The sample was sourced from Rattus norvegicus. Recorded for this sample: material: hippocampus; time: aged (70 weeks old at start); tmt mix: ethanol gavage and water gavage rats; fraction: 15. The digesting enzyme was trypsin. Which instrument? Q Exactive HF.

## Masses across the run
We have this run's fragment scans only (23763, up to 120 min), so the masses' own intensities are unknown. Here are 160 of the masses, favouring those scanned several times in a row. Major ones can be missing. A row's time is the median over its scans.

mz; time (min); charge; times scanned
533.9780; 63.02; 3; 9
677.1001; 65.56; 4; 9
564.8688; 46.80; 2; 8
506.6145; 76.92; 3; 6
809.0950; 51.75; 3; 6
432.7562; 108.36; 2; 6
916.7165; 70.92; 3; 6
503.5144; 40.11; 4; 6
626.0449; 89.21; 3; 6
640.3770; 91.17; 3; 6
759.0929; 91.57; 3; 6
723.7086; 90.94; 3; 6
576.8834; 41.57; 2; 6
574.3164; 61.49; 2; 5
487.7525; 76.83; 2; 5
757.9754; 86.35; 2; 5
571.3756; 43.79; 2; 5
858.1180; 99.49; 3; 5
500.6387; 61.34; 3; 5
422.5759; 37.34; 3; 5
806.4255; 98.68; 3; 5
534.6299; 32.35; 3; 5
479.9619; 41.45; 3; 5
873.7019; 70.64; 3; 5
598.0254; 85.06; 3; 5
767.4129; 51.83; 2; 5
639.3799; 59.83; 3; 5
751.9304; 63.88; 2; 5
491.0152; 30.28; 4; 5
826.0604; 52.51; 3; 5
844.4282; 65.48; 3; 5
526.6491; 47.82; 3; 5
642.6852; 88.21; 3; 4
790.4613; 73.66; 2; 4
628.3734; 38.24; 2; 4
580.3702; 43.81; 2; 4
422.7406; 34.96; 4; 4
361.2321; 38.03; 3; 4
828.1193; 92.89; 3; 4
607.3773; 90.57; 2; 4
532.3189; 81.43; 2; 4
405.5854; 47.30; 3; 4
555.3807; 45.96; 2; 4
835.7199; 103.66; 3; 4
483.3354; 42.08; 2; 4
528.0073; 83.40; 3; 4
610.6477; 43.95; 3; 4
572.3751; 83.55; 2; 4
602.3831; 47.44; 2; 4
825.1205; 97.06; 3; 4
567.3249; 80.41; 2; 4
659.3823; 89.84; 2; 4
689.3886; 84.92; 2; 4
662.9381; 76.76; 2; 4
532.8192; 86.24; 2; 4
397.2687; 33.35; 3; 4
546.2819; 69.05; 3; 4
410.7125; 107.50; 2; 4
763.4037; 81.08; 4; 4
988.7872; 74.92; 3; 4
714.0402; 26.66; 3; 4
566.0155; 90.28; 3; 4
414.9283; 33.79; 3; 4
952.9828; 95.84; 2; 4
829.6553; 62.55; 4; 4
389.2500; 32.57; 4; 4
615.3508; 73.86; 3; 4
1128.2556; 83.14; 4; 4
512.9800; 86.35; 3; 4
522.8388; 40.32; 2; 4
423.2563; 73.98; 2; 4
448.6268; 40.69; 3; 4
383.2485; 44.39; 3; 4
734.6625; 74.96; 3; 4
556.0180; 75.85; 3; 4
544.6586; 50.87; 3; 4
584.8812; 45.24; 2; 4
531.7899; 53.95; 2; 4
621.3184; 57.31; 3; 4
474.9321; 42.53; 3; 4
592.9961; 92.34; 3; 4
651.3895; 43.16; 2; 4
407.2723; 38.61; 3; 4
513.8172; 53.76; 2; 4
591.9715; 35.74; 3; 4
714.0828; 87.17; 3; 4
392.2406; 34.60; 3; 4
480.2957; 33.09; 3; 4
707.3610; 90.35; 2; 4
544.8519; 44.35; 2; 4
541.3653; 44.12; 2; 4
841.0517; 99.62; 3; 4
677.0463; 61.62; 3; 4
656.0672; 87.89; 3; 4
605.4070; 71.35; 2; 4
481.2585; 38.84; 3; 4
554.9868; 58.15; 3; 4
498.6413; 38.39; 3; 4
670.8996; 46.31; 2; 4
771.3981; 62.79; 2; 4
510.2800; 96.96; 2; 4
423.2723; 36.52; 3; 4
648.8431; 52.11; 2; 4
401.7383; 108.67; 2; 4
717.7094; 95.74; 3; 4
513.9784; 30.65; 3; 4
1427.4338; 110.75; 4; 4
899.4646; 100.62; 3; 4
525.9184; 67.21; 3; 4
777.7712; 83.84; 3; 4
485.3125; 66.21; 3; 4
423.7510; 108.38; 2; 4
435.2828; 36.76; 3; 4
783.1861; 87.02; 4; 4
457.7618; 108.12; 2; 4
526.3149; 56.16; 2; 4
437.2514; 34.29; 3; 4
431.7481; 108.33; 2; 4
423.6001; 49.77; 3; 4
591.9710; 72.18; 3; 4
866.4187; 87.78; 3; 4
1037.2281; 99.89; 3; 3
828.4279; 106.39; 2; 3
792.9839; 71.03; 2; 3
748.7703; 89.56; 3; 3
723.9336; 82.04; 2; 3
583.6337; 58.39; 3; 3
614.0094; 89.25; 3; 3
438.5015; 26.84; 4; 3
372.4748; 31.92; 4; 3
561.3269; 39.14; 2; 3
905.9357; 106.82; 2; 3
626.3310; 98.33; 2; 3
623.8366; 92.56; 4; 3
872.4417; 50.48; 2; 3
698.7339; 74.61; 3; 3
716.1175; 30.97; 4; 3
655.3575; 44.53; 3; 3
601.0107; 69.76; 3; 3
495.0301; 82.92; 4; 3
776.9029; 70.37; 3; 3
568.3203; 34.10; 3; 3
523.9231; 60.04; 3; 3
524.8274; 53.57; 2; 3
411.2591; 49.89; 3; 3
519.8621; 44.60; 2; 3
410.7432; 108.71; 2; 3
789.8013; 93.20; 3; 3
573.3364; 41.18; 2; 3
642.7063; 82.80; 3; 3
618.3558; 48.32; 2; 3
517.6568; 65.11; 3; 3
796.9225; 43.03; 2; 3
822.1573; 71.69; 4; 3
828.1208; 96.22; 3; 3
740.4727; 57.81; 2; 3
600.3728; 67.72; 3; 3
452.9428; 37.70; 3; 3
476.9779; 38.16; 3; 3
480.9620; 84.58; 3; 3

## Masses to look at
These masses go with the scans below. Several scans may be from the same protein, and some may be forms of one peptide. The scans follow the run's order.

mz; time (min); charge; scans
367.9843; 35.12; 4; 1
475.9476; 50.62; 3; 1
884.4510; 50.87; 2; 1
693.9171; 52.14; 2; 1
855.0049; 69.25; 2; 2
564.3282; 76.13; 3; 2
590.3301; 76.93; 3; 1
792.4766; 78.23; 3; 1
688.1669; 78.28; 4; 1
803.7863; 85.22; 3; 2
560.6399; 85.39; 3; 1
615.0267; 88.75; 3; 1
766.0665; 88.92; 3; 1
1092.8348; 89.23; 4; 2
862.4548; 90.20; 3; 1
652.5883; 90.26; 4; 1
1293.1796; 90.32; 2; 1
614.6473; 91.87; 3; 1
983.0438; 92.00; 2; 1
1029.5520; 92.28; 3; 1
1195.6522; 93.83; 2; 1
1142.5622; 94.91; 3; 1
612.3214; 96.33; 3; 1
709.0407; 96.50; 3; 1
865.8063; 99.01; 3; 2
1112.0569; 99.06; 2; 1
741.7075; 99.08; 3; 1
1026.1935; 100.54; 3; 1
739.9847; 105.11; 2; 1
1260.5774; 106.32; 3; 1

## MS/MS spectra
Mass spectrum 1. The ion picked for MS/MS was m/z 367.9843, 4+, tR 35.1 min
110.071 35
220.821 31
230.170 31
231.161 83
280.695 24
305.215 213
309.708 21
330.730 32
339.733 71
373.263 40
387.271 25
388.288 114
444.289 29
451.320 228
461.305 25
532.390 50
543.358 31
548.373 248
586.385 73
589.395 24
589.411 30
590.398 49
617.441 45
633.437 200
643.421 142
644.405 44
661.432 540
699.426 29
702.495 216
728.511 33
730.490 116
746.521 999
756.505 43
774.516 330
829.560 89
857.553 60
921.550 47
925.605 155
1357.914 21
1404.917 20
Peak annotations: 451.320 -> y1 +K[TMTpro], 548.373 -> y2 +P, 231.161 -> b1^2 +[TMTpro]-R, 280.695 -> b2^2 +V, 661.432 -> b3 +T, 774.516 -> b4 +I, 921.550 -> b5 +M[Oxidation], 543.358 -> b2-17, 643.421 -> b3-18, 644.405 -> b3-17, 756.505 -> b4-18, 857.553 -> b5-64, 532.390 -> a2, 633.437 -> a3, 746.521 -> a4, 305.215 -> whole tag
Best match: [TMTpro]-RVTIM[Oxidation]PK[TMTpro] (prob. 0.99)
From: Histone H3.1 (Q6LED0) (or a close relative)

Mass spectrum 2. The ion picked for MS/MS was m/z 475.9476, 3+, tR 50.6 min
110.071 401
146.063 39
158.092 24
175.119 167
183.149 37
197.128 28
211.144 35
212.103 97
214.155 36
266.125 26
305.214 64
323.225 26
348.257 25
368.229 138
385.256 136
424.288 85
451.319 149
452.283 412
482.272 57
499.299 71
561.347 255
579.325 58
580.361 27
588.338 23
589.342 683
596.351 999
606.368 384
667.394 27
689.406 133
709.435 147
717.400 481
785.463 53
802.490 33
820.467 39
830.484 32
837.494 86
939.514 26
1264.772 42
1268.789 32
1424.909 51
Peak annotations: 175.119 -> y1 +R, 385.256 -> y3 +PL, 499.299 -> y4 +N, 596.351 -> y5 +P, 709.435 -> y6 +I, 837.494 -> y7 +Q, 452.283 -> b1 +[TMTpro]-F, 589.342 -> b2 +H, 717.400 -> b3 +Q, 830.484 -> b4 +I, 158.092 -> y1-17, 368.229 -> y3-17, 482.272 -> y4-17, 579.325 -> y5-17, 820.467 -> y7-17, 424.288 -> a1, 561.347 -> a2, 689.406 -> a3, 802.490 -> a4, 183.149 -> IP-28 internal, 211.144 -> IP internal, 212.103 -> PN internal, 266.125 -> HQ internal, 110.071 -> imm(H), 305.214 -> whole tag
Best match: [TMTpro]-FHQIPNPLR (prob. 0.99)
From: Voltage-gated inwardly rectifying potassium channel KCNH7 (Kcnh7, O54852) (or a close relative)

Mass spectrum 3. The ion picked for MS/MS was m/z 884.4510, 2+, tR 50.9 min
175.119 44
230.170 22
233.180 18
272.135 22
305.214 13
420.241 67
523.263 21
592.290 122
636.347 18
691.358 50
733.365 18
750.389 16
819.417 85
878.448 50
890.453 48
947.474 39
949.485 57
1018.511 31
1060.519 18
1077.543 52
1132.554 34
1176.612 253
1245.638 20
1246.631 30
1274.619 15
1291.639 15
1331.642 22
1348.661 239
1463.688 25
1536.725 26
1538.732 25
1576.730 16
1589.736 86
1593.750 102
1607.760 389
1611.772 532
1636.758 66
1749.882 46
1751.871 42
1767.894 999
Peak annotations: 175.119 -> y1 +R, 523.263 -> y4 +SFN, 636.347 -> y5 +L, 750.389 -> y6 +N, 878.448 -> y8 +GA, 949.485 -> y9 +A, 1077.543 -> y10 +Q, 1176.612 -> y11 +V, 1291.639 -> y12 +D, 1348.661 -> y13 +G, 420.241 -> b1 +[TMTpro]-D, 592.290 -> b3 +GD, 691.358 -> b4 +V, 819.417 -> b5 +Q, 890.453 -> b6 +A, 947.474 -> b7 +G, 1018.511 -> b8 +A, 1132.554 -> b9 +N, 1245.638 -> b10 +L, 272.135 -> y2-17, 733.365 -> y6-17, 1060.519 -> y10-17, 1274.619 -> y12-17, 1331.642 -> y13-17, 1767.894 -> precursor, 305.214 -> whole tag, 1246.631 -> b10 isotope
Best match: [TMTpro]-DGDVQAGANLSFNR (prob. 0.99)
From: Cytoplasmic dynein 1 intermediate chain 1 (Dync1i1, Q63100)

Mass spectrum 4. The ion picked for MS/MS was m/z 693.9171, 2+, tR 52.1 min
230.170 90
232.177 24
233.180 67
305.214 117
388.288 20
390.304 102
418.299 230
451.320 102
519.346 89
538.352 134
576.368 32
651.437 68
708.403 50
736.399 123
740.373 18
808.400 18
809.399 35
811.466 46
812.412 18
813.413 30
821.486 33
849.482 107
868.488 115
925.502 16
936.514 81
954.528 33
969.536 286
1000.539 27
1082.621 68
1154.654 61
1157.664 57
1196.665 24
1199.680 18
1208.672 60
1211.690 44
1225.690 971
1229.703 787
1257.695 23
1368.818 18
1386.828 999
Peak annotations: 451.320 -> y1 +K[TMTpro], 538.352 -> y2 +S, 651.437 -> y3 +L, 811.466 -> y4 +C[Carbamidomethyl], 868.488 -> y5 +G, 969.536 -> y6 +T, 418.299 -> b1 +[TMTpro]-I, 519.346 -> b2 +T, 576.368 -> b3 +G, 736.399 -> b4 +C[Carbamidomethyl], 849.482 -> b5 +L, 936.514 -> b6 +S, 390.304 -> a1, 708.403 -> a4, 821.486 -> a5, 1386.828 -> precursor, 305.214 -> whole tag
Best match: [TMTpro]-ITGC[Carbamidomethyl]LSK[TMTpro] (prob. 0.99)
From: Dedicator of cytokinesis protein 4 (Dock4, A0A8I5ZNR8)

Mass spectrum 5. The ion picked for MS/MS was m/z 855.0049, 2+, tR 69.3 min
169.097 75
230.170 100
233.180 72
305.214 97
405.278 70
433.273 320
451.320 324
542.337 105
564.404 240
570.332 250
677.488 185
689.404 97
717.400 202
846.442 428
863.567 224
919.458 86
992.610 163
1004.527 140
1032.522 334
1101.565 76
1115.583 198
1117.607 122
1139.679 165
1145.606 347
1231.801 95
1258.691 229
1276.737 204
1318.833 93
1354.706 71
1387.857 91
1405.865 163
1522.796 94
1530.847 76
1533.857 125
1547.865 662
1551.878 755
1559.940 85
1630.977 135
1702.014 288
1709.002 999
Peak annotations: 451.320 -> y1 +K[TMTpro], 564.404 -> y2 +L, 677.488 -> y3 +L, 863.567 -> y4 +W, 992.610 -> y5 +E, 1139.679 -> y6 +F, 1276.737 -> y7 +H, 433.273 -> b1 +[TMTpro]-Q, 570.332 -> b2 +H, 717.400 -> b3 +F, 846.442 -> b4 +E, 1032.522 -> b5 +W, 1145.606 -> b6 +L, 1258.691 -> b7 +L, 405.278 -> a1, 542.337 -> a2, 689.404 -> a3, 1004.527 -> a5, 1117.607 -> a6, 1709.002 -> precursor, 305.214 -> whole tag
Best match: [TMTpro]-QHFEWLLK[TMTpro] (prob. 0.99)
From: Prolyl endopeptidase (Prep, O70196)

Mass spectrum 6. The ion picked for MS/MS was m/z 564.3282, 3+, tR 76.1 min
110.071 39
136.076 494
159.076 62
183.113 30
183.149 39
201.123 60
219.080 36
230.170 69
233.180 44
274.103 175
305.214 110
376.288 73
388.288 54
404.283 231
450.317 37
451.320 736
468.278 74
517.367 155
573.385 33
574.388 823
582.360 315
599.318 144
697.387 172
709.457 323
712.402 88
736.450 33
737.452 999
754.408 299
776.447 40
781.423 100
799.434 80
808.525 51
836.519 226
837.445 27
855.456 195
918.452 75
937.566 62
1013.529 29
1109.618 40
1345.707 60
Peak annotations: 451.320 -> y1 +K[TMTpro], 582.360 -> y2 +M, 697.387 -> y3 +D, 754.408 -> y4 +G, 855.456 -> y5 +T, 404.283 -> b1 +[TMTpro]-V, 517.367 -> b2 +L, 574.388 -> b3 +G, 737.452 -> b4 +Y, 836.519 -> b5 +V, 937.566 -> b6 +T, 1109.618 -> b8 +GD, 837.445 -> y5-18, 376.288 -> a1, 709.457 -> a4, 808.525 -> a5, 159.076 -> TG internal, 183.113 -> VT-18 internal, 201.123 -> VT internal, 274.103 -> TGD internal, 136.076 -> imm(Y), 305.214 -> whole tag
Best match: [TMTpro]-VLGYVTGDMK[TMTpro] (prob. 0.99)
From: Urea transporter 1 (Slc14a1, A0A8I5ZWN6)

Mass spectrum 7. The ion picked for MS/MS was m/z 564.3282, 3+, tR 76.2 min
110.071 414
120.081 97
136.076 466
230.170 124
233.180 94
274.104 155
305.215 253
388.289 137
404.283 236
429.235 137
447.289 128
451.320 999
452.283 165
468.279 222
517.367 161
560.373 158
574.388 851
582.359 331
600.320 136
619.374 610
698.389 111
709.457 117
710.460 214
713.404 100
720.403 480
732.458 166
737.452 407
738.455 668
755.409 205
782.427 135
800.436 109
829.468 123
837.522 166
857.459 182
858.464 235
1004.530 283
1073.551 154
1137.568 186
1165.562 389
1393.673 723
The same precursor as scan 6 and at about the same time. The peaks in common include scan 6's b1, b2, b3, b4, y1 and y2.
Peak annotations: 451.320 -> y1 +K[TMTpro], 582.359 -> y2 +M, 404.283 -> b1 +[TMTpro]-V, 517.367 -> b2 +L, 574.388 -> b3 +G, 737.452 -> b4 +Y, 709.457 -> a4, 274.104 -> TGD internal, 136.076 -> imm(Y), 305.215 -> whole tag
Best match: [TMTpro]-VLGYVTGDMK[TMTpro] (prob. 0.99)
From: Urea transporter 1 (Slc14a1, A0A8I5ZWN6)

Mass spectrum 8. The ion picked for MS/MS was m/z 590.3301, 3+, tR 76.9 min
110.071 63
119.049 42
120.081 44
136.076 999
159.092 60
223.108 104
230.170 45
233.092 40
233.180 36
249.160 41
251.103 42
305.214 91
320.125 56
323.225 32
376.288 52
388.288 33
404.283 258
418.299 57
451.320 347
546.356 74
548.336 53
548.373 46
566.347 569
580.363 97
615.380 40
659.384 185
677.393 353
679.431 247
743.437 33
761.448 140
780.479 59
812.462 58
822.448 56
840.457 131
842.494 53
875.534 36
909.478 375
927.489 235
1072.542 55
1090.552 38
Peak annotations: 451.320 -> y1 +K[TMTpro], 566.347 -> y2 +D, 679.431 -> y3 +L, 842.494 -> y4 +Y, 404.283 -> b1 +[TMTpro]-V, 677.393 -> b3 +WS, 840.457 -> b4 +Y, 927.489 -> b5 +S, 1090.552 -> b6 +Y, 548.336 -> y2-18, 659.384 -> b3-18, 822.448 -> b4-18, 909.478 -> b5-18, 1072.542 -> b6-18, 376.288 -> a1, 812.462 -> a4, 223.108 -> SY-28 internal, 233.092 -> SY-18 internal, 251.103 -> SY internal, 136.076 -> imm(Y), 159.092 -> imm(W), 305.214 -> whole tag
Best match: [TMTpro]-VWSYSYLDK[TMTpro] (prob. 0.99)
From: Teneurin-2 (Tenm2, Q9R1K2)

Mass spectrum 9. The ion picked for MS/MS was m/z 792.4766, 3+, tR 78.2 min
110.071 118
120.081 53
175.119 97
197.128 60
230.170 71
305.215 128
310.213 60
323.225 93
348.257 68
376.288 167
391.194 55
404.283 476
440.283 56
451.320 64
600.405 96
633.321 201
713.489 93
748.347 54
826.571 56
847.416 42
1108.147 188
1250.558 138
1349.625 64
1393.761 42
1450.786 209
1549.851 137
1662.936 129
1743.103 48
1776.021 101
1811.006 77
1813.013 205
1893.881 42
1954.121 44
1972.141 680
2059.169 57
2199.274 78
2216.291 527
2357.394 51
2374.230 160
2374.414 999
Peak annotations: 175.119 -> y1 +R, 391.194 -> y3 +SE, 633.321 -> y5 +LE, 748.347 -> y6 +D, 847.416 -> y7 +V, 1393.761 -> y9 +NK[TMTpro], 1450.786 -> y10 +G, 1549.851 -> y11 +V, 1662.936 -> y12 +L, 1776.021 -> y13 +I, 1972.141 -> y15 +PV, 404.283 -> b1 +[TMTpro]-V, 600.405 -> b3 +PV, 713.489 -> b4 +I, 826.571 -> b5 +L, 1743.103 -> b11, 1954.121 -> y15-18, 376.288 -> a1, 197.128 -> PV internal, 310.213 -> PVI internal, 305.215 -> whole tag
Best match: [TMTpro]-VPVILVGNK[TMTpro]VDLESER (prob. 0.99)
From: a variant or close relative of Ras-related protein Rap-2b (Rap2b, P61227)

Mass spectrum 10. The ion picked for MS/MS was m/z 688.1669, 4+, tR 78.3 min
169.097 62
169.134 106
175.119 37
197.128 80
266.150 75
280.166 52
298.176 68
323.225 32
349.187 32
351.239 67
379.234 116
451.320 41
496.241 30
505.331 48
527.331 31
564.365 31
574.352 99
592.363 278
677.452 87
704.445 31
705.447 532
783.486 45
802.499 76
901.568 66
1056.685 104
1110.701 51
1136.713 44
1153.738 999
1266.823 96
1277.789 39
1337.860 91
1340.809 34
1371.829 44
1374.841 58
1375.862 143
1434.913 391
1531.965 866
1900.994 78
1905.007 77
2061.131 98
Peak annotations: 175.119 -> y1 +R, 527.331 -> y5, 1056.685 -> y7 +PK[TMTpro], 1153.738 -> y8 +P, 1266.823 -> y9 +L, 1337.860 -> y10 +A, 1434.913 -> y11 +P, 1531.965 -> y12 +P, 505.331 -> b2 +[TMTpro]-SL, 592.363 -> b3 +S, 705.447 -> b4 +I, 802.499 -> b5 +P, 901.568 -> b6 +V, 1136.713 -> y8-17, 574.352 -> b3-18, 564.365 -> a3, 677.452 -> a4, 169.097 -> PA internal, 169.134 -> PV-28 internal, 197.128 -> PV internal, 266.150 -> PPA internal, 280.166 -> SIP-18 internal, 298.176 -> SIP internal, 379.234 -> PPAL internal
Best match: [TMTpro]-SLSIPVTSEPPALPPK[TMTpro]PLAAR (prob. 0.99)
From: Dedicator of cytokinesis protein 4 (Dock4, A0A8I5ZNR8)

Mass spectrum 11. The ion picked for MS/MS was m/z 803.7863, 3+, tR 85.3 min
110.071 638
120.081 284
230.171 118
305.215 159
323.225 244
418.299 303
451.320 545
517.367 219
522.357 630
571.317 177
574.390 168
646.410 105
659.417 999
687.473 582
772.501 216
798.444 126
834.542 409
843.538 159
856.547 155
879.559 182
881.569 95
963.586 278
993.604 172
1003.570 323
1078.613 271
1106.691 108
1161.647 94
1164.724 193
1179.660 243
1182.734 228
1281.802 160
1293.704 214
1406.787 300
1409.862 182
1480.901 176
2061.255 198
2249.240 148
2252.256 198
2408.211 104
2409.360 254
Peak annotations: 451.320 -> y1 +K[TMTpro], 522.357 -> y2 +A, 659.417 -> y3 +H, 772.501 -> y4 +I, 843.538 -> y5 +A, 1003.570 -> y6 +C[Carbamidomethyl], 418.299 -> b1 +[TMTpro]-L, 517.367 -> b2 +V, 574.390 -> b3 +G, 687.473 -> b4 +L, 834.542 -> b5 +F, 963.586 -> b6 +E, 1078.613 -> b7 +D, 1179.660 -> b8 +T, 1293.704 -> b9 +N, 1406.787 -> b10 +L, 1161.647 -> b8-18, 2409.360 -> precursor, 110.071 -> imm(H), 120.081 -> imm(F), 305.215 -> whole tag
Best match: [TMTpro]-LVGLFEDTNLC[Carbamidomethyl]AIHAK[TMTpro] (prob. 0.99)
From: Histone H3.1 (Q6LED0) (or a close relative)

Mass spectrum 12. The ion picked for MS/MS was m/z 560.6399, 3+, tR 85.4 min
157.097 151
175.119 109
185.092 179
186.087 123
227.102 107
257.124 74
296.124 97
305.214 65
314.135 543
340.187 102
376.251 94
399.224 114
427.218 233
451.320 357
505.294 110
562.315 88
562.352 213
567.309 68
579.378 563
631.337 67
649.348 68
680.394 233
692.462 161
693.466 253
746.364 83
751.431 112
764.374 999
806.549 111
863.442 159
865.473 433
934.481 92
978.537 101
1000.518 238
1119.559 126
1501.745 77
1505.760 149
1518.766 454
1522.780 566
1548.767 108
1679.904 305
Peak annotations: 175.119 -> y1 +R, 978.537 -> y8, 1000.518 -> b6-18, 1679.904 -> precursor, 305.214 -> whole tag
Best match: [TMTpro]-FIDTSQFILNR plus a sodium ion in place of a proton (+21.982 Da), site not determined (prob. 0.30)
From: Mitochondrial import inner membrane translocase subunit Tim8 A (Timm8a, Q9WVA1), if the peptide is right

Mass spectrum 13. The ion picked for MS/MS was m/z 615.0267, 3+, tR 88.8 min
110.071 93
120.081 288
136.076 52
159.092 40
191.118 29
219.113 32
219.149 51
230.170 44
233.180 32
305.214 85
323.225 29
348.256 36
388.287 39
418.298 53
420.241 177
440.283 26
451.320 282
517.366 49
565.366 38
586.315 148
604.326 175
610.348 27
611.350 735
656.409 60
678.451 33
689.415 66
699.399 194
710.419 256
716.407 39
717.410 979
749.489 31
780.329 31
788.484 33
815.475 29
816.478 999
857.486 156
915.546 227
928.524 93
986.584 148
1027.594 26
Peak annotations: 451.320 -> y1 +K[TMTpro], 611.350 -> y2 +C[Carbamidomethyl], 710.419 -> y3 +V, 857.486 -> y4 +F, 928.524 -> y5 +A, 1027.594 -> y6 +V, 420.241 -> b1 +[TMTpro]-D, 604.326 -> b3 +PS, 717.410 -> b4 +L, 816.478 -> b5 +V, 915.546 -> b6 +V, 986.584 -> b7 +A, 586.315 -> b3-18, 699.399 -> b4-18, 689.415 -> a4, 788.484 -> a5, 191.118 -> AF-28 internal, 219.113 -> AF internal, 120.081 -> imm(F), 305.214 -> whole tag
Best match: [TMTpro]-DPSLVVAFVC[Carbamidomethyl]K[TMTpro] (prob. 0.99)
From: Zinc phosphodiesterase ELAC protein 2 (Elac2, Q8CGS5)

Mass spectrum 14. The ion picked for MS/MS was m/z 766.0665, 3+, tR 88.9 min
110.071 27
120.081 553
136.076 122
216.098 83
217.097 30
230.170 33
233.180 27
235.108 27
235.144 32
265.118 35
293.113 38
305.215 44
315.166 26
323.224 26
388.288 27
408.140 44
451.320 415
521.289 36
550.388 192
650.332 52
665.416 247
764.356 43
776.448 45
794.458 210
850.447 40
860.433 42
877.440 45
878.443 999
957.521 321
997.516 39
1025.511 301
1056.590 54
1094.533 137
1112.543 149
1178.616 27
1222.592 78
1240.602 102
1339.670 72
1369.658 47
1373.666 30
Peak annotations: 451.320 -> y1 +K[TMTpro], 550.388 -> y2 +V, 665.416 -> y3 +D, 794.458 -> y4 +E, 957.521 -> y5 +Y, 1056.590 -> y6 +V, 521.289 -> b2 +[TMTpro]-SE, 650.332 -> b3 +E, 878.443 -> b5 +DL, 1025.511 -> b6 +F, 1112.543 -> b7 +S, 1240.602 -> b8 +Q, 1339.670 -> b9 +V, 776.448 -> y4-18, 860.433 -> b5-18, 1094.533 -> b7-18, 1222.592 -> b8-18, 850.447 -> a5, 997.516 -> a6, 216.098 -> SQ internal, 217.097 -> FS-18 internal, 235.108 -> FS internal, 265.118 -> YE-28 internal, 293.113 -> YE internal, 315.166 -> SQV internal, 408.140 -> YED internal, 120.081 -> imm(F), 136.076 -> imm(Y), 305.215 -> whole tag
Best match: [TMTpro]-SEEDLFSQVYEDVK[TMTpro] (prob. 0.99)
From: Nicotinamide riboside kinase 1 (Nmrk1, Q6AY91)

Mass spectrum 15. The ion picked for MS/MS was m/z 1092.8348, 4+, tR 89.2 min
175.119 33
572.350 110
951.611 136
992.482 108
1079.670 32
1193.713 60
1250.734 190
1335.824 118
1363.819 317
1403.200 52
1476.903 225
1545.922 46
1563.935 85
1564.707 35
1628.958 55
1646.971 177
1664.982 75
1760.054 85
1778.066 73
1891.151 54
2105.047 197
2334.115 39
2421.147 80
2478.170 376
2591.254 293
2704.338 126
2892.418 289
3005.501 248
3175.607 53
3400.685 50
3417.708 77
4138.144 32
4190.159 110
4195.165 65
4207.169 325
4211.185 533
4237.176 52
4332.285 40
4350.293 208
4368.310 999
Peak annotations: 175.119 -> y1 +R, 572.350 -> y5, 992.482 -> y9, 1564.707 -> y14, 2105.047 -> y19, 2334.115 -> y21 +ND, 2421.147 -> y22 +S, 2478.170 -> y23 +G, 2591.254 -> y24 +L, 2704.338 -> y25 +L, 1403.200 -> y26^2 +T, 2892.418 -> y27 +S, 3005.501 -> y28 +I, 3175.607 -> y30 +GI, 3417.708 -> y32 +QN, 951.611 -> b3 +[TMTpro]-K[TMTpro]VD, 1079.670 -> b4 +Q, 1193.713 -> b5 +N, 1250.734 -> b6 +G, 1363.819 -> b7 +I, 1476.903 -> b8 +I, 1563.935 -> b9 +S, 1664.982 -> b10 +T, 1778.066 -> b11 +L, 1891.151 -> b12 +L, 3400.685 -> y32-17, 1545.922 -> b9-18, 1646.971 -> b10-18, 1760.054 -> b11-18, 1335.824 -> a7, 4368.310 -> precursor
Best match: [TMTpro]-K[TMTpro]VDQNGIISTLLGSNDLTAVRPLSC[Carbamidomethyl]DSSMDVAQVR (prob. 0.99)
From: Teneurin-2 (Tenm2, Q9R1K2)

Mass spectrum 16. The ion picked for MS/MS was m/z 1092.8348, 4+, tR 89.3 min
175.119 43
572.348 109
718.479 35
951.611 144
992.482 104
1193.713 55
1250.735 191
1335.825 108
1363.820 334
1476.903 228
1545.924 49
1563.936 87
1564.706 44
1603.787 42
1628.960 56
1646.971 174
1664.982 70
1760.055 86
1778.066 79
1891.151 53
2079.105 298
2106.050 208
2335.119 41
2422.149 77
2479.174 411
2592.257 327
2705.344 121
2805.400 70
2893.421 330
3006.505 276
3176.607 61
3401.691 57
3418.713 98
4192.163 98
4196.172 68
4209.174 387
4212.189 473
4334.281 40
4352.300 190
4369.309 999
The same precursor as scan 15 and at about the same time. The peaks in common include that scan's b9, b10, b11, b12, y1, y5, y9 and y14.
Peak annotations: 175.119 -> y1 +R, 572.348 -> y5, 992.482 -> y9, 1564.706 -> y14, 2805.400 -> y26, 951.611 -> b3 +[TMTpro]-K[TMTpro]VD, 1193.713 -> b5 +QN, 1250.735 -> b6 +G, 1363.820 -> b7 +I, 1476.903 -> b8 +I, 1563.936 -> b9 +S, 1664.982 -> b10 +T, 1778.066 -> b11 +L, 1891.151 -> b12 +L, 1545.924 -> b9-18, 1646.971 -> b10-18, 1760.055 -> b11-18, 1335.825 -> a7
Best match: [TMTpro]-K[TMTpro]VDQNGIISTLLGSNDLTAVRPLSC[Carbamidomethyl]DSSMDVAQVR (prob. 0.90)
From: Teneurin-2 (Tenm2, Q9R1K2)

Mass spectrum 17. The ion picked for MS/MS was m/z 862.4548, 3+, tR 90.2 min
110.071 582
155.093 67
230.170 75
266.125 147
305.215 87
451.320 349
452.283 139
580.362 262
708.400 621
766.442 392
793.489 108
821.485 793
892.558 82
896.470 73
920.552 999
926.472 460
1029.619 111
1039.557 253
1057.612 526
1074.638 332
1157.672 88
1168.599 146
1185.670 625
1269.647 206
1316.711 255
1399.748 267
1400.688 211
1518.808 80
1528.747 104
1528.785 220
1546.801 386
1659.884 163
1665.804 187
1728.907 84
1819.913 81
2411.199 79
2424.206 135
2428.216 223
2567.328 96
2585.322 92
Peak annotations: 451.320 -> y1 +K[TMTpro], 580.362 -> y2 +E, 766.442 -> y3 +W, 926.472 -> y4 +C[Carbamidomethyl], 1039.557 -> y5 +L, 1168.599 -> y6 +E, 1269.647 -> y7 +T, 1400.688 -> y8 +M, 1528.747 -> y9 +Q, 1665.804 -> y10 +H, 452.283 -> b1 +[TMTpro]-F, 708.400 -> b3 +QQ, 821.485 -> b4 +L, 920.552 -> b5 +V, 1057.612 -> b6 +H, 1185.670 -> b7 +Q, 1316.711 -> b8 +M, 1546.801 -> b10 +TE, 1659.884 -> b11 +L, 1819.913 -> b12 +C[Carbamidomethyl], 1399.748 -> b9-18, 1528.785 -> b10-18, 793.489 -> a4, 892.558 -> a5, 1029.619 -> a6, 1157.672 -> a7, 1518.808 -> a10, 266.125 -> HQ internal, 110.071 -> imm(H), 305.215 -> whole tag
Best match: [TMTpro]-FQQLVHQMTELC[Carbamidomethyl]WEK[TMTpro] (prob. 0.99)
From: Mitochondrial import inner membrane translocase subunit Tim8 A (Timm8a, Q9WVA1)

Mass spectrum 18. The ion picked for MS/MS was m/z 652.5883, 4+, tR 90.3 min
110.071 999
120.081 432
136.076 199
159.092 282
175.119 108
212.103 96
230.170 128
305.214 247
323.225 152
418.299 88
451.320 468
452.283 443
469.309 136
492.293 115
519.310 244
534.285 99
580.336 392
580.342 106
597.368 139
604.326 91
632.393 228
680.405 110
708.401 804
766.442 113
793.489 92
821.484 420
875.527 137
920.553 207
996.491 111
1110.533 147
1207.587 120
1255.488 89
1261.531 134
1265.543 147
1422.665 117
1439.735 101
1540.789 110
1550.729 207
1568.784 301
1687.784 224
Against scan 17, the neutral mass is about 21.98 Da heavier. The peaks in common include scan 17's b1, b3, b4, b5, y1 and y3. Moved by the same mass: scan 17's b10 to 1568.784, y8 to 1422.665, y9 to 1550.729, y10 to 1687.784.
Peak annotations: 451.320 -> y1 +K[TMTpro], 766.442 -> y3 +WE, 1422.665 -> y8, 1550.729 -> y9 +Q, 1687.784 -> y10 +H, 452.283 -> b1 +[TMTpro]-F, 580.342 -> b2 +Q, 708.401 -> b3 +Q, 821.484 -> b4 +L, 920.553 -> b5 +V, 1568.784 -> b10, 680.405 -> a3, 793.489 -> a4, 1540.789 -> a10, 110.071 -> imm(H), 120.081 -> imm(F), 159.092 -> imm(W), 305.214 -> whole tag
Best match: [TMTpro]-FQQLVHQMTELC[Carbamidomethyl]WEK[TMTpro] with a sodium ion in place of a proton (+21.982 Da); the site is not settled (prob. 0.90)
From: Mitochondrial import inner membrane translocase subunit Tim8 A (Timm8a, Q9WVA1)

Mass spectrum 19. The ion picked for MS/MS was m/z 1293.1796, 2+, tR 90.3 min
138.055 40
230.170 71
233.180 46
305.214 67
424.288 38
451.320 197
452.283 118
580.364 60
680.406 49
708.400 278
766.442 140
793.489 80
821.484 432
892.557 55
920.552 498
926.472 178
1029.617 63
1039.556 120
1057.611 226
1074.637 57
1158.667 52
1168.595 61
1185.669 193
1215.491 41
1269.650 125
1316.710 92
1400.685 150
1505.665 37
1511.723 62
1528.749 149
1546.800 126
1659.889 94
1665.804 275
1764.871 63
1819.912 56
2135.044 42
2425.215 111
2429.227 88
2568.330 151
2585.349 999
The same neutral mass as scan 17, in a different charge state and at about the same time. Shared peaks include scan 17's y3, y4, y5, y6, y7, y8, y9 and y10.
Peak annotations: 451.320 -> y1 +K[TMTpro], 580.364 -> y2 +E, 766.442 -> y3 +W, 926.472 -> y4 +C[Carbamidomethyl], 1039.556 -> y5 +L, 1168.595 -> y6 +E, 1269.650 -> y7 +T, 1400.685 -> y8 +M, 1528.749 -> y9 +Q, 1665.804 -> y10 +H, 1764.871 -> y11 +V, 452.283 -> b1 +[TMTpro]-F, 708.400 -> b3 +QQ, 821.484 -> b4 +L, 920.552 -> b5 +V, 1057.611 -> b6 +H, 1185.669 -> b7 +Q, 1316.710 -> b8 +M, 1546.800 -> b10 +TE, 1659.889 -> b11 +L, 1819.912 -> b12 +C[Carbamidomethyl], 2135.044 -> b14 +WE, 1511.723 -> y9-17, 424.288 -> a1, 680.406 -> a3, 793.489 -> a4, 892.557 -> a5, 1029.617 -> a6, 2585.349 -> precursor, 305.214 -> whole tag
Best match: [TMTpro]-FQQLVHQMTELC[Carbamidomethyl]WEK[TMTpro] (prob. 0.99)
From: Mitochondrial import inner membrane translocase subunit Tim8 A (Timm8a, Q9WVA1)

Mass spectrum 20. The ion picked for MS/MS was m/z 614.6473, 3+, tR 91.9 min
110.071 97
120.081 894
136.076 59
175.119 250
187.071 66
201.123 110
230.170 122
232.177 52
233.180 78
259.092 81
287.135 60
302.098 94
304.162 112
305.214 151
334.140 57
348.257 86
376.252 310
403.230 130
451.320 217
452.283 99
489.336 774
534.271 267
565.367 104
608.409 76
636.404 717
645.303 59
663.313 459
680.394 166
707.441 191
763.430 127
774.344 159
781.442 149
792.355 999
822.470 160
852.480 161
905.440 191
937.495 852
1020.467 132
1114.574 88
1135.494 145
Peak annotations: 175.119 -> y1 +R, 304.162 -> y2 +E, 403.230 -> y3 +V, 534.271 -> y4 +M, 663.313 -> y5 +E, 792.355 -> y6 +E, 905.440 -> y7 +I, 1020.467 -> y8 +D, 1135.494 -> y9 +D, 376.252 -> b1 +[TMTpro]-A, 489.336 -> b2 +L, 636.404 -> b3 +F, 707.441 -> b4 +A, 822.470 -> b5 +D, 937.495 -> b6 +D, 287.135 -> y2-17, 645.303 -> y5-18, 774.344 -> y6-18, 348.257 -> a1, 608.409 -> a3, 187.071 -> AD internal, 259.092 -> EE internal, 302.098 -> ADD internal, 334.140 -> FAD internal, 120.081 -> imm(F), 305.214 -> whole tag
Best match: [TMTpro]-ALFADDIEEMVER (prob. 0.99)
From: Zinc phosphodiesterase ELAC protein 2 (Elac2, Q8CGS5)

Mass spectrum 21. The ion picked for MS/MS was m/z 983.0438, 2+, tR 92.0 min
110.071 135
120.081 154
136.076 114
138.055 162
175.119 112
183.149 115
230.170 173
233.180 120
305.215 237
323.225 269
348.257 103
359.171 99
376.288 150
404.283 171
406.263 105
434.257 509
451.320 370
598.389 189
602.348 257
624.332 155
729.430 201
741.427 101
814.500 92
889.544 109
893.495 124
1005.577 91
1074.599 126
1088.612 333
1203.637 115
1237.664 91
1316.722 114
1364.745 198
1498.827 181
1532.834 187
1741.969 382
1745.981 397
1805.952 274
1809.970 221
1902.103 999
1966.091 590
Peak annotations: 451.320 -> y1 +K[TMTpro], 598.389 -> y2 +F, 729.430 -> y3 +M, 1005.577 -> y5 +LY, 434.257 -> b1 +[TMTpro]-E, 602.348 -> b3 +PA, 406.263 -> a1, 359.171 -> PFN internal, 120.081 -> imm(F), 136.076 -> imm(Y), 305.215 -> whole tag
Best match: [TMTpro]-EPAPFNLYMFK[TMTpro] (prob. 0.99)
From: Teneurin-2 (Tenm2, Q9R1K2)

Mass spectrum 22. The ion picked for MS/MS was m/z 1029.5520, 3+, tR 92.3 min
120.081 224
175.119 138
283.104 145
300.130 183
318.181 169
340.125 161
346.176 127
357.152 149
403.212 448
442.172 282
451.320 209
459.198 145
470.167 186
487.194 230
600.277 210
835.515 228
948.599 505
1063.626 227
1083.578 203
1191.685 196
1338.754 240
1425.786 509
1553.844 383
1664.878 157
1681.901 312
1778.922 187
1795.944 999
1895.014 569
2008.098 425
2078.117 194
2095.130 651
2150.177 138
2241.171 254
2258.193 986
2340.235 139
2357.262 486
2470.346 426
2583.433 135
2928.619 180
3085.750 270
Peak annotations: 175.119 -> y1 +R, 403.212 -> y3 +PM, 835.515 -> y4 +K[TMTpro], 948.599 -> y5 +I, 1063.626 -> y6 +D, 1191.685 -> y7 +Q, 1338.754 -> y8 +F, 1425.786 -> y9 +S, 1553.844 -> y10 +Q, 1681.901 -> y11 +Q, 1795.944 -> y12 +N, 1895.014 -> y13 +V, 2008.098 -> y14 +L, 2095.130 -> y15 +S, 2258.193 -> y16 +Y, 2357.262 -> y17 +V, 2470.346 -> y18 +L, 2583.433 -> y19 +I, 300.130 -> b3 +NGQ, 357.152 -> b4 +G, 1664.878 -> y11-17, 1778.922 -> y12-17, 2078.117 -> y15-17, 2241.171 -> y16-17, 2340.235 -> y17-17, 283.104 -> b3-17, 340.125 -> b4-17, 487.194 -> b5-17, 600.277 -> b6-17, 318.181 -> GFI internal, 120.081 -> imm(F)
Best match: NGQGFILVYSLVNQQSFQDIK[TMTpro]PMR (prob. 0.99)
From: Ras-related protein Rap-2b (Rap2b, P61227)

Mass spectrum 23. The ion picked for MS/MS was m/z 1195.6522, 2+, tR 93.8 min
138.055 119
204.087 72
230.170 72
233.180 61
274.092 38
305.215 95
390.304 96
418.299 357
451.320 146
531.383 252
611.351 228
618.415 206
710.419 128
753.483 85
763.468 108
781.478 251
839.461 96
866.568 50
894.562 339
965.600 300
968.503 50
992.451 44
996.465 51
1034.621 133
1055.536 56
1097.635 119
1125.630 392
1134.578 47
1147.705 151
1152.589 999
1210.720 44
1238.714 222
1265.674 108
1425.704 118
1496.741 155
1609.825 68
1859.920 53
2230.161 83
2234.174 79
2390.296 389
Peak annotations: 451.320 -> y1 +K[TMTpro], 611.351 -> y2 +C[Carbamidomethyl], 710.419 -> y3 +V, 839.461 -> y4 +E, 968.503 -> y5 +E, 1055.536 -> y6 +S, 1152.589 -> y7 +P, 1265.674 -> y8 +I, 1425.704 -> y9 +C[Carbamidomethyl], 1496.741 -> y10 +A, 1609.825 -> y11 +L, 1859.920 -> y13 +SY, 418.299 -> b1 +[TMTpro]-L, 531.383 -> b2 +I, 618.415 -> b3 +S, 781.478 -> b4 +Y, 894.562 -> b5 +L, 965.600 -> b6 +A, 1125.630 -> b7 +C[Carbamidomethyl], 1238.714 -> b8 +I, 1134.578 -> y7-18, 763.468 -> b4-18, 390.304 -> a1, 753.483 -> a4, 866.568 -> a5, 1097.635 -> a7, 1210.720 -> a8, 2390.296 -> precursor, 305.215 -> whole tag
Best match: [TMTpro]-LISYLAC[Carbamidomethyl]IPSEEVC[Carbamidomethyl]K[TMTpro] (prob. 0.99)
From: Triple functional domain protein (Trio, F1M0Z1)

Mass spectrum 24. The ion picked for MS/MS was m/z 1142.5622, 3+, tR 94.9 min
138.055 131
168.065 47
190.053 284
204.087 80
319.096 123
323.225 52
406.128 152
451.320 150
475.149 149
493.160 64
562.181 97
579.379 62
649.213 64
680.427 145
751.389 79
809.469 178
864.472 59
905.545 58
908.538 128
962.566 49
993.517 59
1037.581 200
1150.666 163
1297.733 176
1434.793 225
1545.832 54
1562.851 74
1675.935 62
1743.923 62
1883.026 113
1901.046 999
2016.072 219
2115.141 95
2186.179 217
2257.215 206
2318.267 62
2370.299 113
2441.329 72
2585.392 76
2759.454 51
Peak annotations: 451.320 -> y1 +K[TMTpro], 579.379 -> y2 +Q, 680.427 -> y3 +T, 809.469 -> y4 +E, 908.538 -> y5 +V, 1037.581 -> y6 +E, 1150.666 -> y7 +I, 1297.733 -> y8 +F, 1434.793 -> y9 +H, 1562.851 -> y10 +Q, 1675.935 -> y11 +L, 1901.046 -> y13 +PQ, 2016.072 -> y14 +D, 2115.141 -> y15 +V, 2186.179 -> y16 +A, 2257.215 -> y17 +A, 2370.299 -> y18 +L, 2441.329 -> y19 +A, 2585.392 -> y21 +GS, 2759.454 -> y23 +SS, 190.053 -> b1 +[Acetyl]-M[Oxidation], 319.096 -> b2 +E, 406.128 -> b3 +S, 493.160 -> b4 +S, 1545.832 -> y10-17, 1883.026 -> y13-18, 475.149 -> b4-18, 562.181 -> b5-18, 649.213 -> b6-18, 751.389 -> PQLQHF internal
Best match: [Acetyl]-M[Oxidation]ESSSSSSGSALAAVDPQLQHFIEVETQK[TMTpro] (prob. 0.99)
From: Mitochondrial import inner membrane translocase subunit Tim8 A (Timm8a, Q9WVA1)

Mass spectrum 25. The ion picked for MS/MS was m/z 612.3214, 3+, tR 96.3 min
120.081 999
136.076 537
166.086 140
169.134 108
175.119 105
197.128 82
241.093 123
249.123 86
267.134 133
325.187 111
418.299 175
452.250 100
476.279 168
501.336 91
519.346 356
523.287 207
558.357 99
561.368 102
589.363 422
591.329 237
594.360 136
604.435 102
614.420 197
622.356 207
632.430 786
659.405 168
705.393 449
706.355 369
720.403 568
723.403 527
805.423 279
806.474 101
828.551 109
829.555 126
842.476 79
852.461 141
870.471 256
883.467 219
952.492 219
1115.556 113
Peak annotations: 175.119 -> y1 +R, 591.329 -> y5, 706.355 -> y6 +D, 805.423 -> y7 +V, 952.492 -> y8 +F, 1115.556 -> y9 +Y, 476.279 -> b2 +[TMTpro]-NG, 589.363 -> b3 +L, 720.403 -> b4 +M, 883.467 -> b5 +Y, 561.368 -> a3, 120.081 -> imm(F), 136.076 -> imm(Y)
Best match: [TMTpro]-NGLMYFVDATMIR (prob. 0.99)
From: Teneurin-2 (Tenm2, Q9R1K2)

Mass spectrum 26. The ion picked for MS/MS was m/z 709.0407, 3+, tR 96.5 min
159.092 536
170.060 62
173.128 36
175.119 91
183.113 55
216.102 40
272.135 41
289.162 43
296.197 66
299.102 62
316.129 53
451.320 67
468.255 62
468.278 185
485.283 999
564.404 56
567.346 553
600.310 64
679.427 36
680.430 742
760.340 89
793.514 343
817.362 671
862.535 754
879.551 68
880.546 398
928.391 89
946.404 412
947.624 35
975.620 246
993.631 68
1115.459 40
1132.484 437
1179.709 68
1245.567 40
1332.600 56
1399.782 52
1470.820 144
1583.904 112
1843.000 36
Peak annotations: 175.119 -> y1 +R, 289.162 -> y2 +N, 485.283 -> y4 +PV, 600.310 -> y5 +D, 760.340 -> y6 +C[Carbamidomethyl], 817.362 -> y7 +G, 946.404 -> y8 +E, 1132.484 -> y9 +W, 1245.567 -> y10 +I, 1332.600 -> y11 +S, 468.278 -> b1 +[TMTpro]-Y, 567.346 -> b2 +V, 680.430 -> b3 +L, 793.514 -> b4 +L, 880.546 -> b5 +S, 993.631 -> b6 +I, 1179.709 -> b7 +W, 272.135 -> y2-17, 468.255 -> y4-17, 928.391 -> y8-18, 1115.459 -> y9-17, 862.535 -> b5-18, 975.620 -> b6-18, 316.129 -> WE internal, 159.092 -> imm(W)
Best match: [TMTpro]-YVLLSIWEGC[Carbamidomethyl]DPVNR (prob. 0.99)
From: Prolyl endopeptidase (Prep, O70196)

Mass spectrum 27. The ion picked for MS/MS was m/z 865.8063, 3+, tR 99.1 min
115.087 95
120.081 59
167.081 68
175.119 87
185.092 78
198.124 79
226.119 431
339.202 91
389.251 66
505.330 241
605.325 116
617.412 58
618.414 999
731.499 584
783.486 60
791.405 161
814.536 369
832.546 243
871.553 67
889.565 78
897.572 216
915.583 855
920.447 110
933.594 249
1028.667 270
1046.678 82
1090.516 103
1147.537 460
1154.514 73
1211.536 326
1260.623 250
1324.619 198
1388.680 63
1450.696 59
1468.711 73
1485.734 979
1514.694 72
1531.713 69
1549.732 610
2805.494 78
Peak annotations: 175.119 -> y1 +R, 389.251 -> y3 +TL, 605.325 -> y5 +SE, 791.405 -> y6 +W, 920.447 -> y7 +E, 1154.514 -> y9 +SM[Oxidation], 1211.536 -> y10 +G, 1324.619 -> y11 +I, 1549.732 -> y13 +PQ, 505.330 -> b2 +[TMTpro]-SL, 618.414 -> b3 +L, 731.499 -> b4 +L, 832.546 -> b5 +T, 933.594 -> b6 +T, 1046.678 -> b7 +I, 1090.516 -> y9-64, 1147.537 -> y10-64, 1260.623 -> y11-64, 1388.680 -> y12-64, 1485.734 -> y13-64, 1531.713 -> y13-18, 814.536 -> b5-18, 915.583 -> b6-18, 1028.667 -> b7-18, 198.124 -> PQ-28 internal, 226.119 -> PQ internal, 339.202 -> IPQ internal
Best match: [TMTpro]-SLLLTTIPQIGSM[Oxidation]EWSETLR (prob. 0.99)
From: S-methyl-5'-thioadenosine phosphorylase (Mtap, A0A0G2K583)

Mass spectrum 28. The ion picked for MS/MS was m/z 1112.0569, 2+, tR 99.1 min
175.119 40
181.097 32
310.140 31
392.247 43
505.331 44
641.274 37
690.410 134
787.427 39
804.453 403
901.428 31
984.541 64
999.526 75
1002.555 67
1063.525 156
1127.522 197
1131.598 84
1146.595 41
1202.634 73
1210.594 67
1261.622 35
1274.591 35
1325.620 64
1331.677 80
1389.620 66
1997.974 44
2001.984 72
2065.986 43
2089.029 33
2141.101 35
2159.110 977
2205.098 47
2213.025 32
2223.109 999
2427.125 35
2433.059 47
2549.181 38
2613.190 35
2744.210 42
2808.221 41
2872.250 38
Peak annotations: 175.119 -> y1 +R, 392.247 -> b1 +[TMTpro]-S, 2223.109 -> precursor
Best match: [TMTpro]-SM[Oxidation]LSEWFSSGFLNLER (prob. 0.60)
From: Malonyl-CoA decarboxylase, mitochondrial (Mlycd, Q920F5), if the peptide is right

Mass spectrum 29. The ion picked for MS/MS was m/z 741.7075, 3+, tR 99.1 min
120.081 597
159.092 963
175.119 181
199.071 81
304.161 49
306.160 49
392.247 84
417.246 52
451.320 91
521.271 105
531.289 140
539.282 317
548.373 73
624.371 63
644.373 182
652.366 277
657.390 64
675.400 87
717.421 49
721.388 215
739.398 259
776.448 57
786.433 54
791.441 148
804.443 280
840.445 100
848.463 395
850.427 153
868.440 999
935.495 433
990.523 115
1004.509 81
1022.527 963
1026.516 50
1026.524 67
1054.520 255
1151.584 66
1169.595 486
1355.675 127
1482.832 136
Peak annotations: 175.119 -> y1 +R, 304.161 -> y2 +E, 417.246 -> y3 +L, 531.289 -> y4 +N, 644.373 -> y5 +L, 791.441 -> y6 +F, 848.463 -> y7 +G, 935.495 -> y8 +S, 1022.527 -> y9 +S, 1169.595 -> y10 +F, 1355.675 -> y11 +W, 392.247 -> b1 +[TMTpro]-S, 539.282 -> b2 +M[Oxidation], 652.366 -> b3 +L, 739.398 -> b4 +S, 868.440 -> b5 +E, 1054.520 -> b6 +W, 1004.509 -> y9-18, 1151.584 -> y10-18, 521.271 -> b2-18, 675.400 -> b4-64, 721.388 -> b4-18, 804.443 -> b5-64, 850.427 -> b5-18, 990.523 -> b6-64, 624.371 -> a3, 840.445 -> a5, 1026.524 -> a6, 120.081 -> imm(F), 159.092 -> imm(W)
Best match: [TMTpro]-SM[Oxidation]LSEWFSSGFLNLER (prob. 0.99)
From: Malonyl-CoA decarboxylase, mitochondrial (Mlycd, Q920F5)

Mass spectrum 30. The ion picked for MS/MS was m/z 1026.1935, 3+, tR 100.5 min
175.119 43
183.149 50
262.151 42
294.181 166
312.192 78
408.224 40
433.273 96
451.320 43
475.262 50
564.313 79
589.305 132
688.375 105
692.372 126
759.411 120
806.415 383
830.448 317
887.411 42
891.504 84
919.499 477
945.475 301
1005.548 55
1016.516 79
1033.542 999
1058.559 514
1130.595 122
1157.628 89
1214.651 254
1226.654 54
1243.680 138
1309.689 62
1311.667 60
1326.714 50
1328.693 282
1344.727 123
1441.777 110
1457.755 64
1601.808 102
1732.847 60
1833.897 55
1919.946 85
Peak annotations: 175.119 -> y1 +R, 262.151 -> y2 +S, 475.262 -> y5 +GGV, 589.305 -> y6 +N, 688.375 -> y7 +V, 759.411 -> y8 +A, 830.448 -> y9 +A, 945.475 -> y10 +D, 1058.559 -> y11 +I, 1157.628 -> y12 +V, 1214.651 -> y13 +G, 1328.693 -> y14 +N, 1441.777 -> y15 +L, 1601.808 -> y16 +C[Carbamidomethyl], 1732.847 -> y17 +M, 1833.897 -> y18 +T, 433.273 -> b1 +[TMTpro]-Q, 564.313 -> b2 +M, 692.372 -> b3 +Q, 806.415 -> b4 +N, 919.499 -> b5 +I, 1033.542 -> b6 +N, 1130.595 -> b7 +P, 1243.680 -> b8 +L, 1344.727 -> b9 +T, 1919.946 -> b14, 1311.667 -> y14-17, 1016.516 -> b6-17, 1226.654 -> b8-17, 1326.714 -> b9-18, 1457.755 -> b10-18, 891.504 -> a5, 1005.548 -> a6, 294.181 -> PLT-18 internal, 312.192 -> PLT internal
Best match: [TMTpro]-QMQNINPLTMC[Carbamidomethyl]LNGVIDAAVNGGVSR (prob. 0.99)
From: Dedicator of cytokinesis protein 4 (Dock4, A0A8I5ZNR8)

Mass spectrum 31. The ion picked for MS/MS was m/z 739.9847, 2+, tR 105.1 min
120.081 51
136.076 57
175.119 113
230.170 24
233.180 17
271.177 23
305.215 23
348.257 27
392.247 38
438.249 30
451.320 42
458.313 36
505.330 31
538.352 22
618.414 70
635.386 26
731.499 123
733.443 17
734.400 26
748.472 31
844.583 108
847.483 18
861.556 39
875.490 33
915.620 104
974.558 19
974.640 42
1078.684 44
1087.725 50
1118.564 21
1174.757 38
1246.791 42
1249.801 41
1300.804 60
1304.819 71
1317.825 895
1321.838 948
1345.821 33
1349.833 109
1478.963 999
Peak annotations: 175.119 -> y1 +R, 635.386 -> y5, 748.472 -> y6 +L, 861.556 -> y7 +L, 974.640 -> y8 +L, 1087.725 -> y9 +L, 392.247 -> b1 +[TMTpro]-S, 505.330 -> b2 +L, 618.414 -> b3 +L, 731.499 -> b4 +L, 844.583 -> b5 +L, 915.620 -> b6 +A, 1078.684 -> b7 +Y, 271.177 -> y2-17, 1478.963 -> precursor, 136.076 -> imm(Y), 305.215 -> whole tag
Best match: [TMTpro]-SLLLLAYLIR (prob. 0.99)
From: Clathrin interactor 1 (Clint1, A0A0G2JW94)

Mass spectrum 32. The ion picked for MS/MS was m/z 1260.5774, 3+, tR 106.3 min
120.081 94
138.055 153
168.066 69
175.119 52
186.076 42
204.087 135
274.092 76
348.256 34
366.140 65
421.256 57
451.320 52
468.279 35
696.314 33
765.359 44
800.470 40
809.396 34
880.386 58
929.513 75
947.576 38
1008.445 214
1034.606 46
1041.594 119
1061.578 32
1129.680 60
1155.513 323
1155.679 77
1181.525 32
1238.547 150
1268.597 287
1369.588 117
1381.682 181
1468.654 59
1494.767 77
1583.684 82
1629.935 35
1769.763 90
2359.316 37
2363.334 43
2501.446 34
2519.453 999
Peak annotations: 175.119 -> y1 +R, 421.256 -> y3 +FV, 696.314 -> y5 +C[Carbamidomethyl]D, 809.396 -> y6 +L, 1181.525 -> y9 +NEE, 1238.547 -> y10 +G, 1369.588 -> y11 +M, 1468.654 -> y12 +V, 1583.684 -> y13 +D, 1769.763 -> y14 +W, 765.359 -> b4, 880.386 -> b5 +D, 1008.445 -> b6 +Q, 1155.513 -> b7 +F, 1268.597 -> b8 +I, 1381.682 -> b9 +I, 1494.767 -> b10 +L, 120.081 -> imm(F)
Best match: [TMTpro]-SEEDDQFIILAC[Carbamidomethyl]DGIWDVMGNEELC[Carbamidomethyl]DFVR (prob. 0.99)
From: Protein phosphatase 1A (Ppm1a, P20650)

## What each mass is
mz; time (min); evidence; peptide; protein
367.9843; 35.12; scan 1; [TMTpro]-RVTIM[Oxidation]PK[TMTpro]; Histone H3.1 (Q6LED0) (or a close relative)
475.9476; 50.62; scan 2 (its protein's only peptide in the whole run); [TMTpro]-FHQIPNPLR; Kcnh7 (or a close relative) (rests on one peptide)
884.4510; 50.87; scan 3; [TMTpro]-DGDVQAGANLSFNR; Dync1i1
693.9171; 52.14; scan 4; [TMTpro]-ITGC[Carbamidomethyl]LSK[TMTpro]; Dock4
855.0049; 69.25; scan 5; [TMTpro]-QHFEWLLK[TMTpro]; Prep
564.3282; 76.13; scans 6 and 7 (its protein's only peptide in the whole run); [TMTpro]-VLGYVTGDMK[TMTpro]; Slc14a1 (rests on one peptide)
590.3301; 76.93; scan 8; [TMTpro]-VWSYSYLDK[TMTpro]; Tenm2
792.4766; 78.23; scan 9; [TMTpro]-VPVILVGNK[TMTpro]VDLESER; a variant or close relative of Rap2b
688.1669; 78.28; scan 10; [TMTpro]-SLSIPVTSEPPALPPK[TMTpro]PLAAR; Dock4
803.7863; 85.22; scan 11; [TMTpro]-LVGLFEDTNLC[Carbamidomethyl]AIHAK[TMTpro]; Histone H3.1 (Q6LED0) (or a close relative)
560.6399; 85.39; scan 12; [TMTpro]-FIDTSQFILNR, carrying a sodium ion in place of a proton (+21.982 Da) at an undetermined site (only a guess); Timm8a, if the peptide is right
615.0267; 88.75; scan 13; [TMTpro]-DPSLVVAFVC[Carbamidomethyl]K[TMTpro]; Elac2
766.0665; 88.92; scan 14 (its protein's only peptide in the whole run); [TMTpro]-SEEDLFSQVYEDVK[TMTpro]; Nmrk1 (rests on one peptide)
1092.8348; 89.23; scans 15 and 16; [TMTpro]-K[TMTpro]VDQNGIISTLLGSNDLTAVRPLSC[Carbamidomethyl]DSSMDVAQVR; Tenm2
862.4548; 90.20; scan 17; [TMTpro]-FQQLVHQMTELC[Carbamidomethyl]WEK[TMTpro]; Timm8a
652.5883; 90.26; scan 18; [TMTpro]-FQQLVHQMTELC[Carbamidomethyl]WEK[TMTpro] with a sodium ion in place of a proton (+21.982 Da); the site is not settled; Timm8a
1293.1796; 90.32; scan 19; [TMTpro]-FQQLVHQMTELC[Carbamidomethyl]WEK[TMTpro]; Timm8a
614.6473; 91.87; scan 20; [TMTpro]-ALFADDIEEMVER; Elac2
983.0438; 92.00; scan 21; [TMTpro]-EPAPFNLYMFK[TMTpro]; Tenm2
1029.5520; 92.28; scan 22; NGQGFILVYSLVNQQSFQDIK[TMTpro]PMR; Rap2b
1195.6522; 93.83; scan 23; [TMTpro]-LISYLAC[Carbamidomethyl]IPSEEVC[Carbamidomethyl]K[TMTpro]; Trio
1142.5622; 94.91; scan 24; [Acetyl]-M[Oxidation]ESSSSSSGSALAAVDPQLQHFIEVETQK[TMTpro]; Timm8a
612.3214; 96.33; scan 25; [TMTpro]-NGLMYFVDATMIR; Tenm2
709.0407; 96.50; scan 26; [TMTpro]-YVLLSIWEGC[Carbamidomethyl]DPVNR; Prep
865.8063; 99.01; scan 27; [TMTpro]-SLLLTTIPQIGSM[Oxidation]EWSETLR; Mtap
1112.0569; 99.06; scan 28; [TMTpro]-SM[Oxidation]LSEWFSSGFLNLER (uncertain); Mlycd, if the peptide is right
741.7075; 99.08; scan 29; [TMTpro]-SM[Oxidation]LSEWFSSGFLNLER; Mlycd
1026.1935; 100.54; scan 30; [TMTpro]-QMQNINPLTMC[Carbamidomethyl]LNGVIDAAVNGGVSR; Dock4
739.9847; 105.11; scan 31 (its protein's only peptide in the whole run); [TMTpro]-SLLLLAYLIR; Clint1 (rests on one peptide)
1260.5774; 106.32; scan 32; [TMTpro]-SEEDDQFIILAC[Carbamidomethyl]DGIWDVMGNEELC[Carbamidomethyl]DFVR; Ppm1a

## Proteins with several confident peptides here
- Scans 1 and 11: 2 peptides of Histone H3.1 (Q6LED0). These scans cover residues 101-123 of its 136 residues. Each could also come from a close relative.
- Scans 4, 10 and 30: 3 peptides of Dedicator of cytokinesis protein 4 (Dock4, A0A8I5ZNR8). These scans cover residues 597-603, 1503-1528 and 1931-1951 of its 1978 residues.
- Scans 5 and 26: 2 peptides of Prolyl endopeptidase (Prep, O70196). These scans cover residues 246-260 and 606-613 of its 710 residues.
- Scans 8, 15, 16, 21 and 25: 4 peptides of Teneurin-2 (Tenm2, Q9R1K2). These scans cover residues 1366-1413, 1931-1939 and 2451-2461 of its 2774 residues.
- Scans 9 and 22: 2 peptides of Ras-related protein Rap-2b (Rap2b, P61227) or of its close relatives.
- Scans 13 and 20: 2 peptides of Zinc phosphodiesterase ELAC protein 2 (Elac2, Q8CGS5). These scans cover residues 235-245 and 768-780 of its 827 residues.
- Scans 17, 18, 19 and 24: 2 peptides of Mitochondrial import inner membrane translocase subunit Tim8 A (Timm8a, Q9WVA1). These scans cover residues 1-29 and 32-46 of its 97 residues. Scan 12 may belong here too.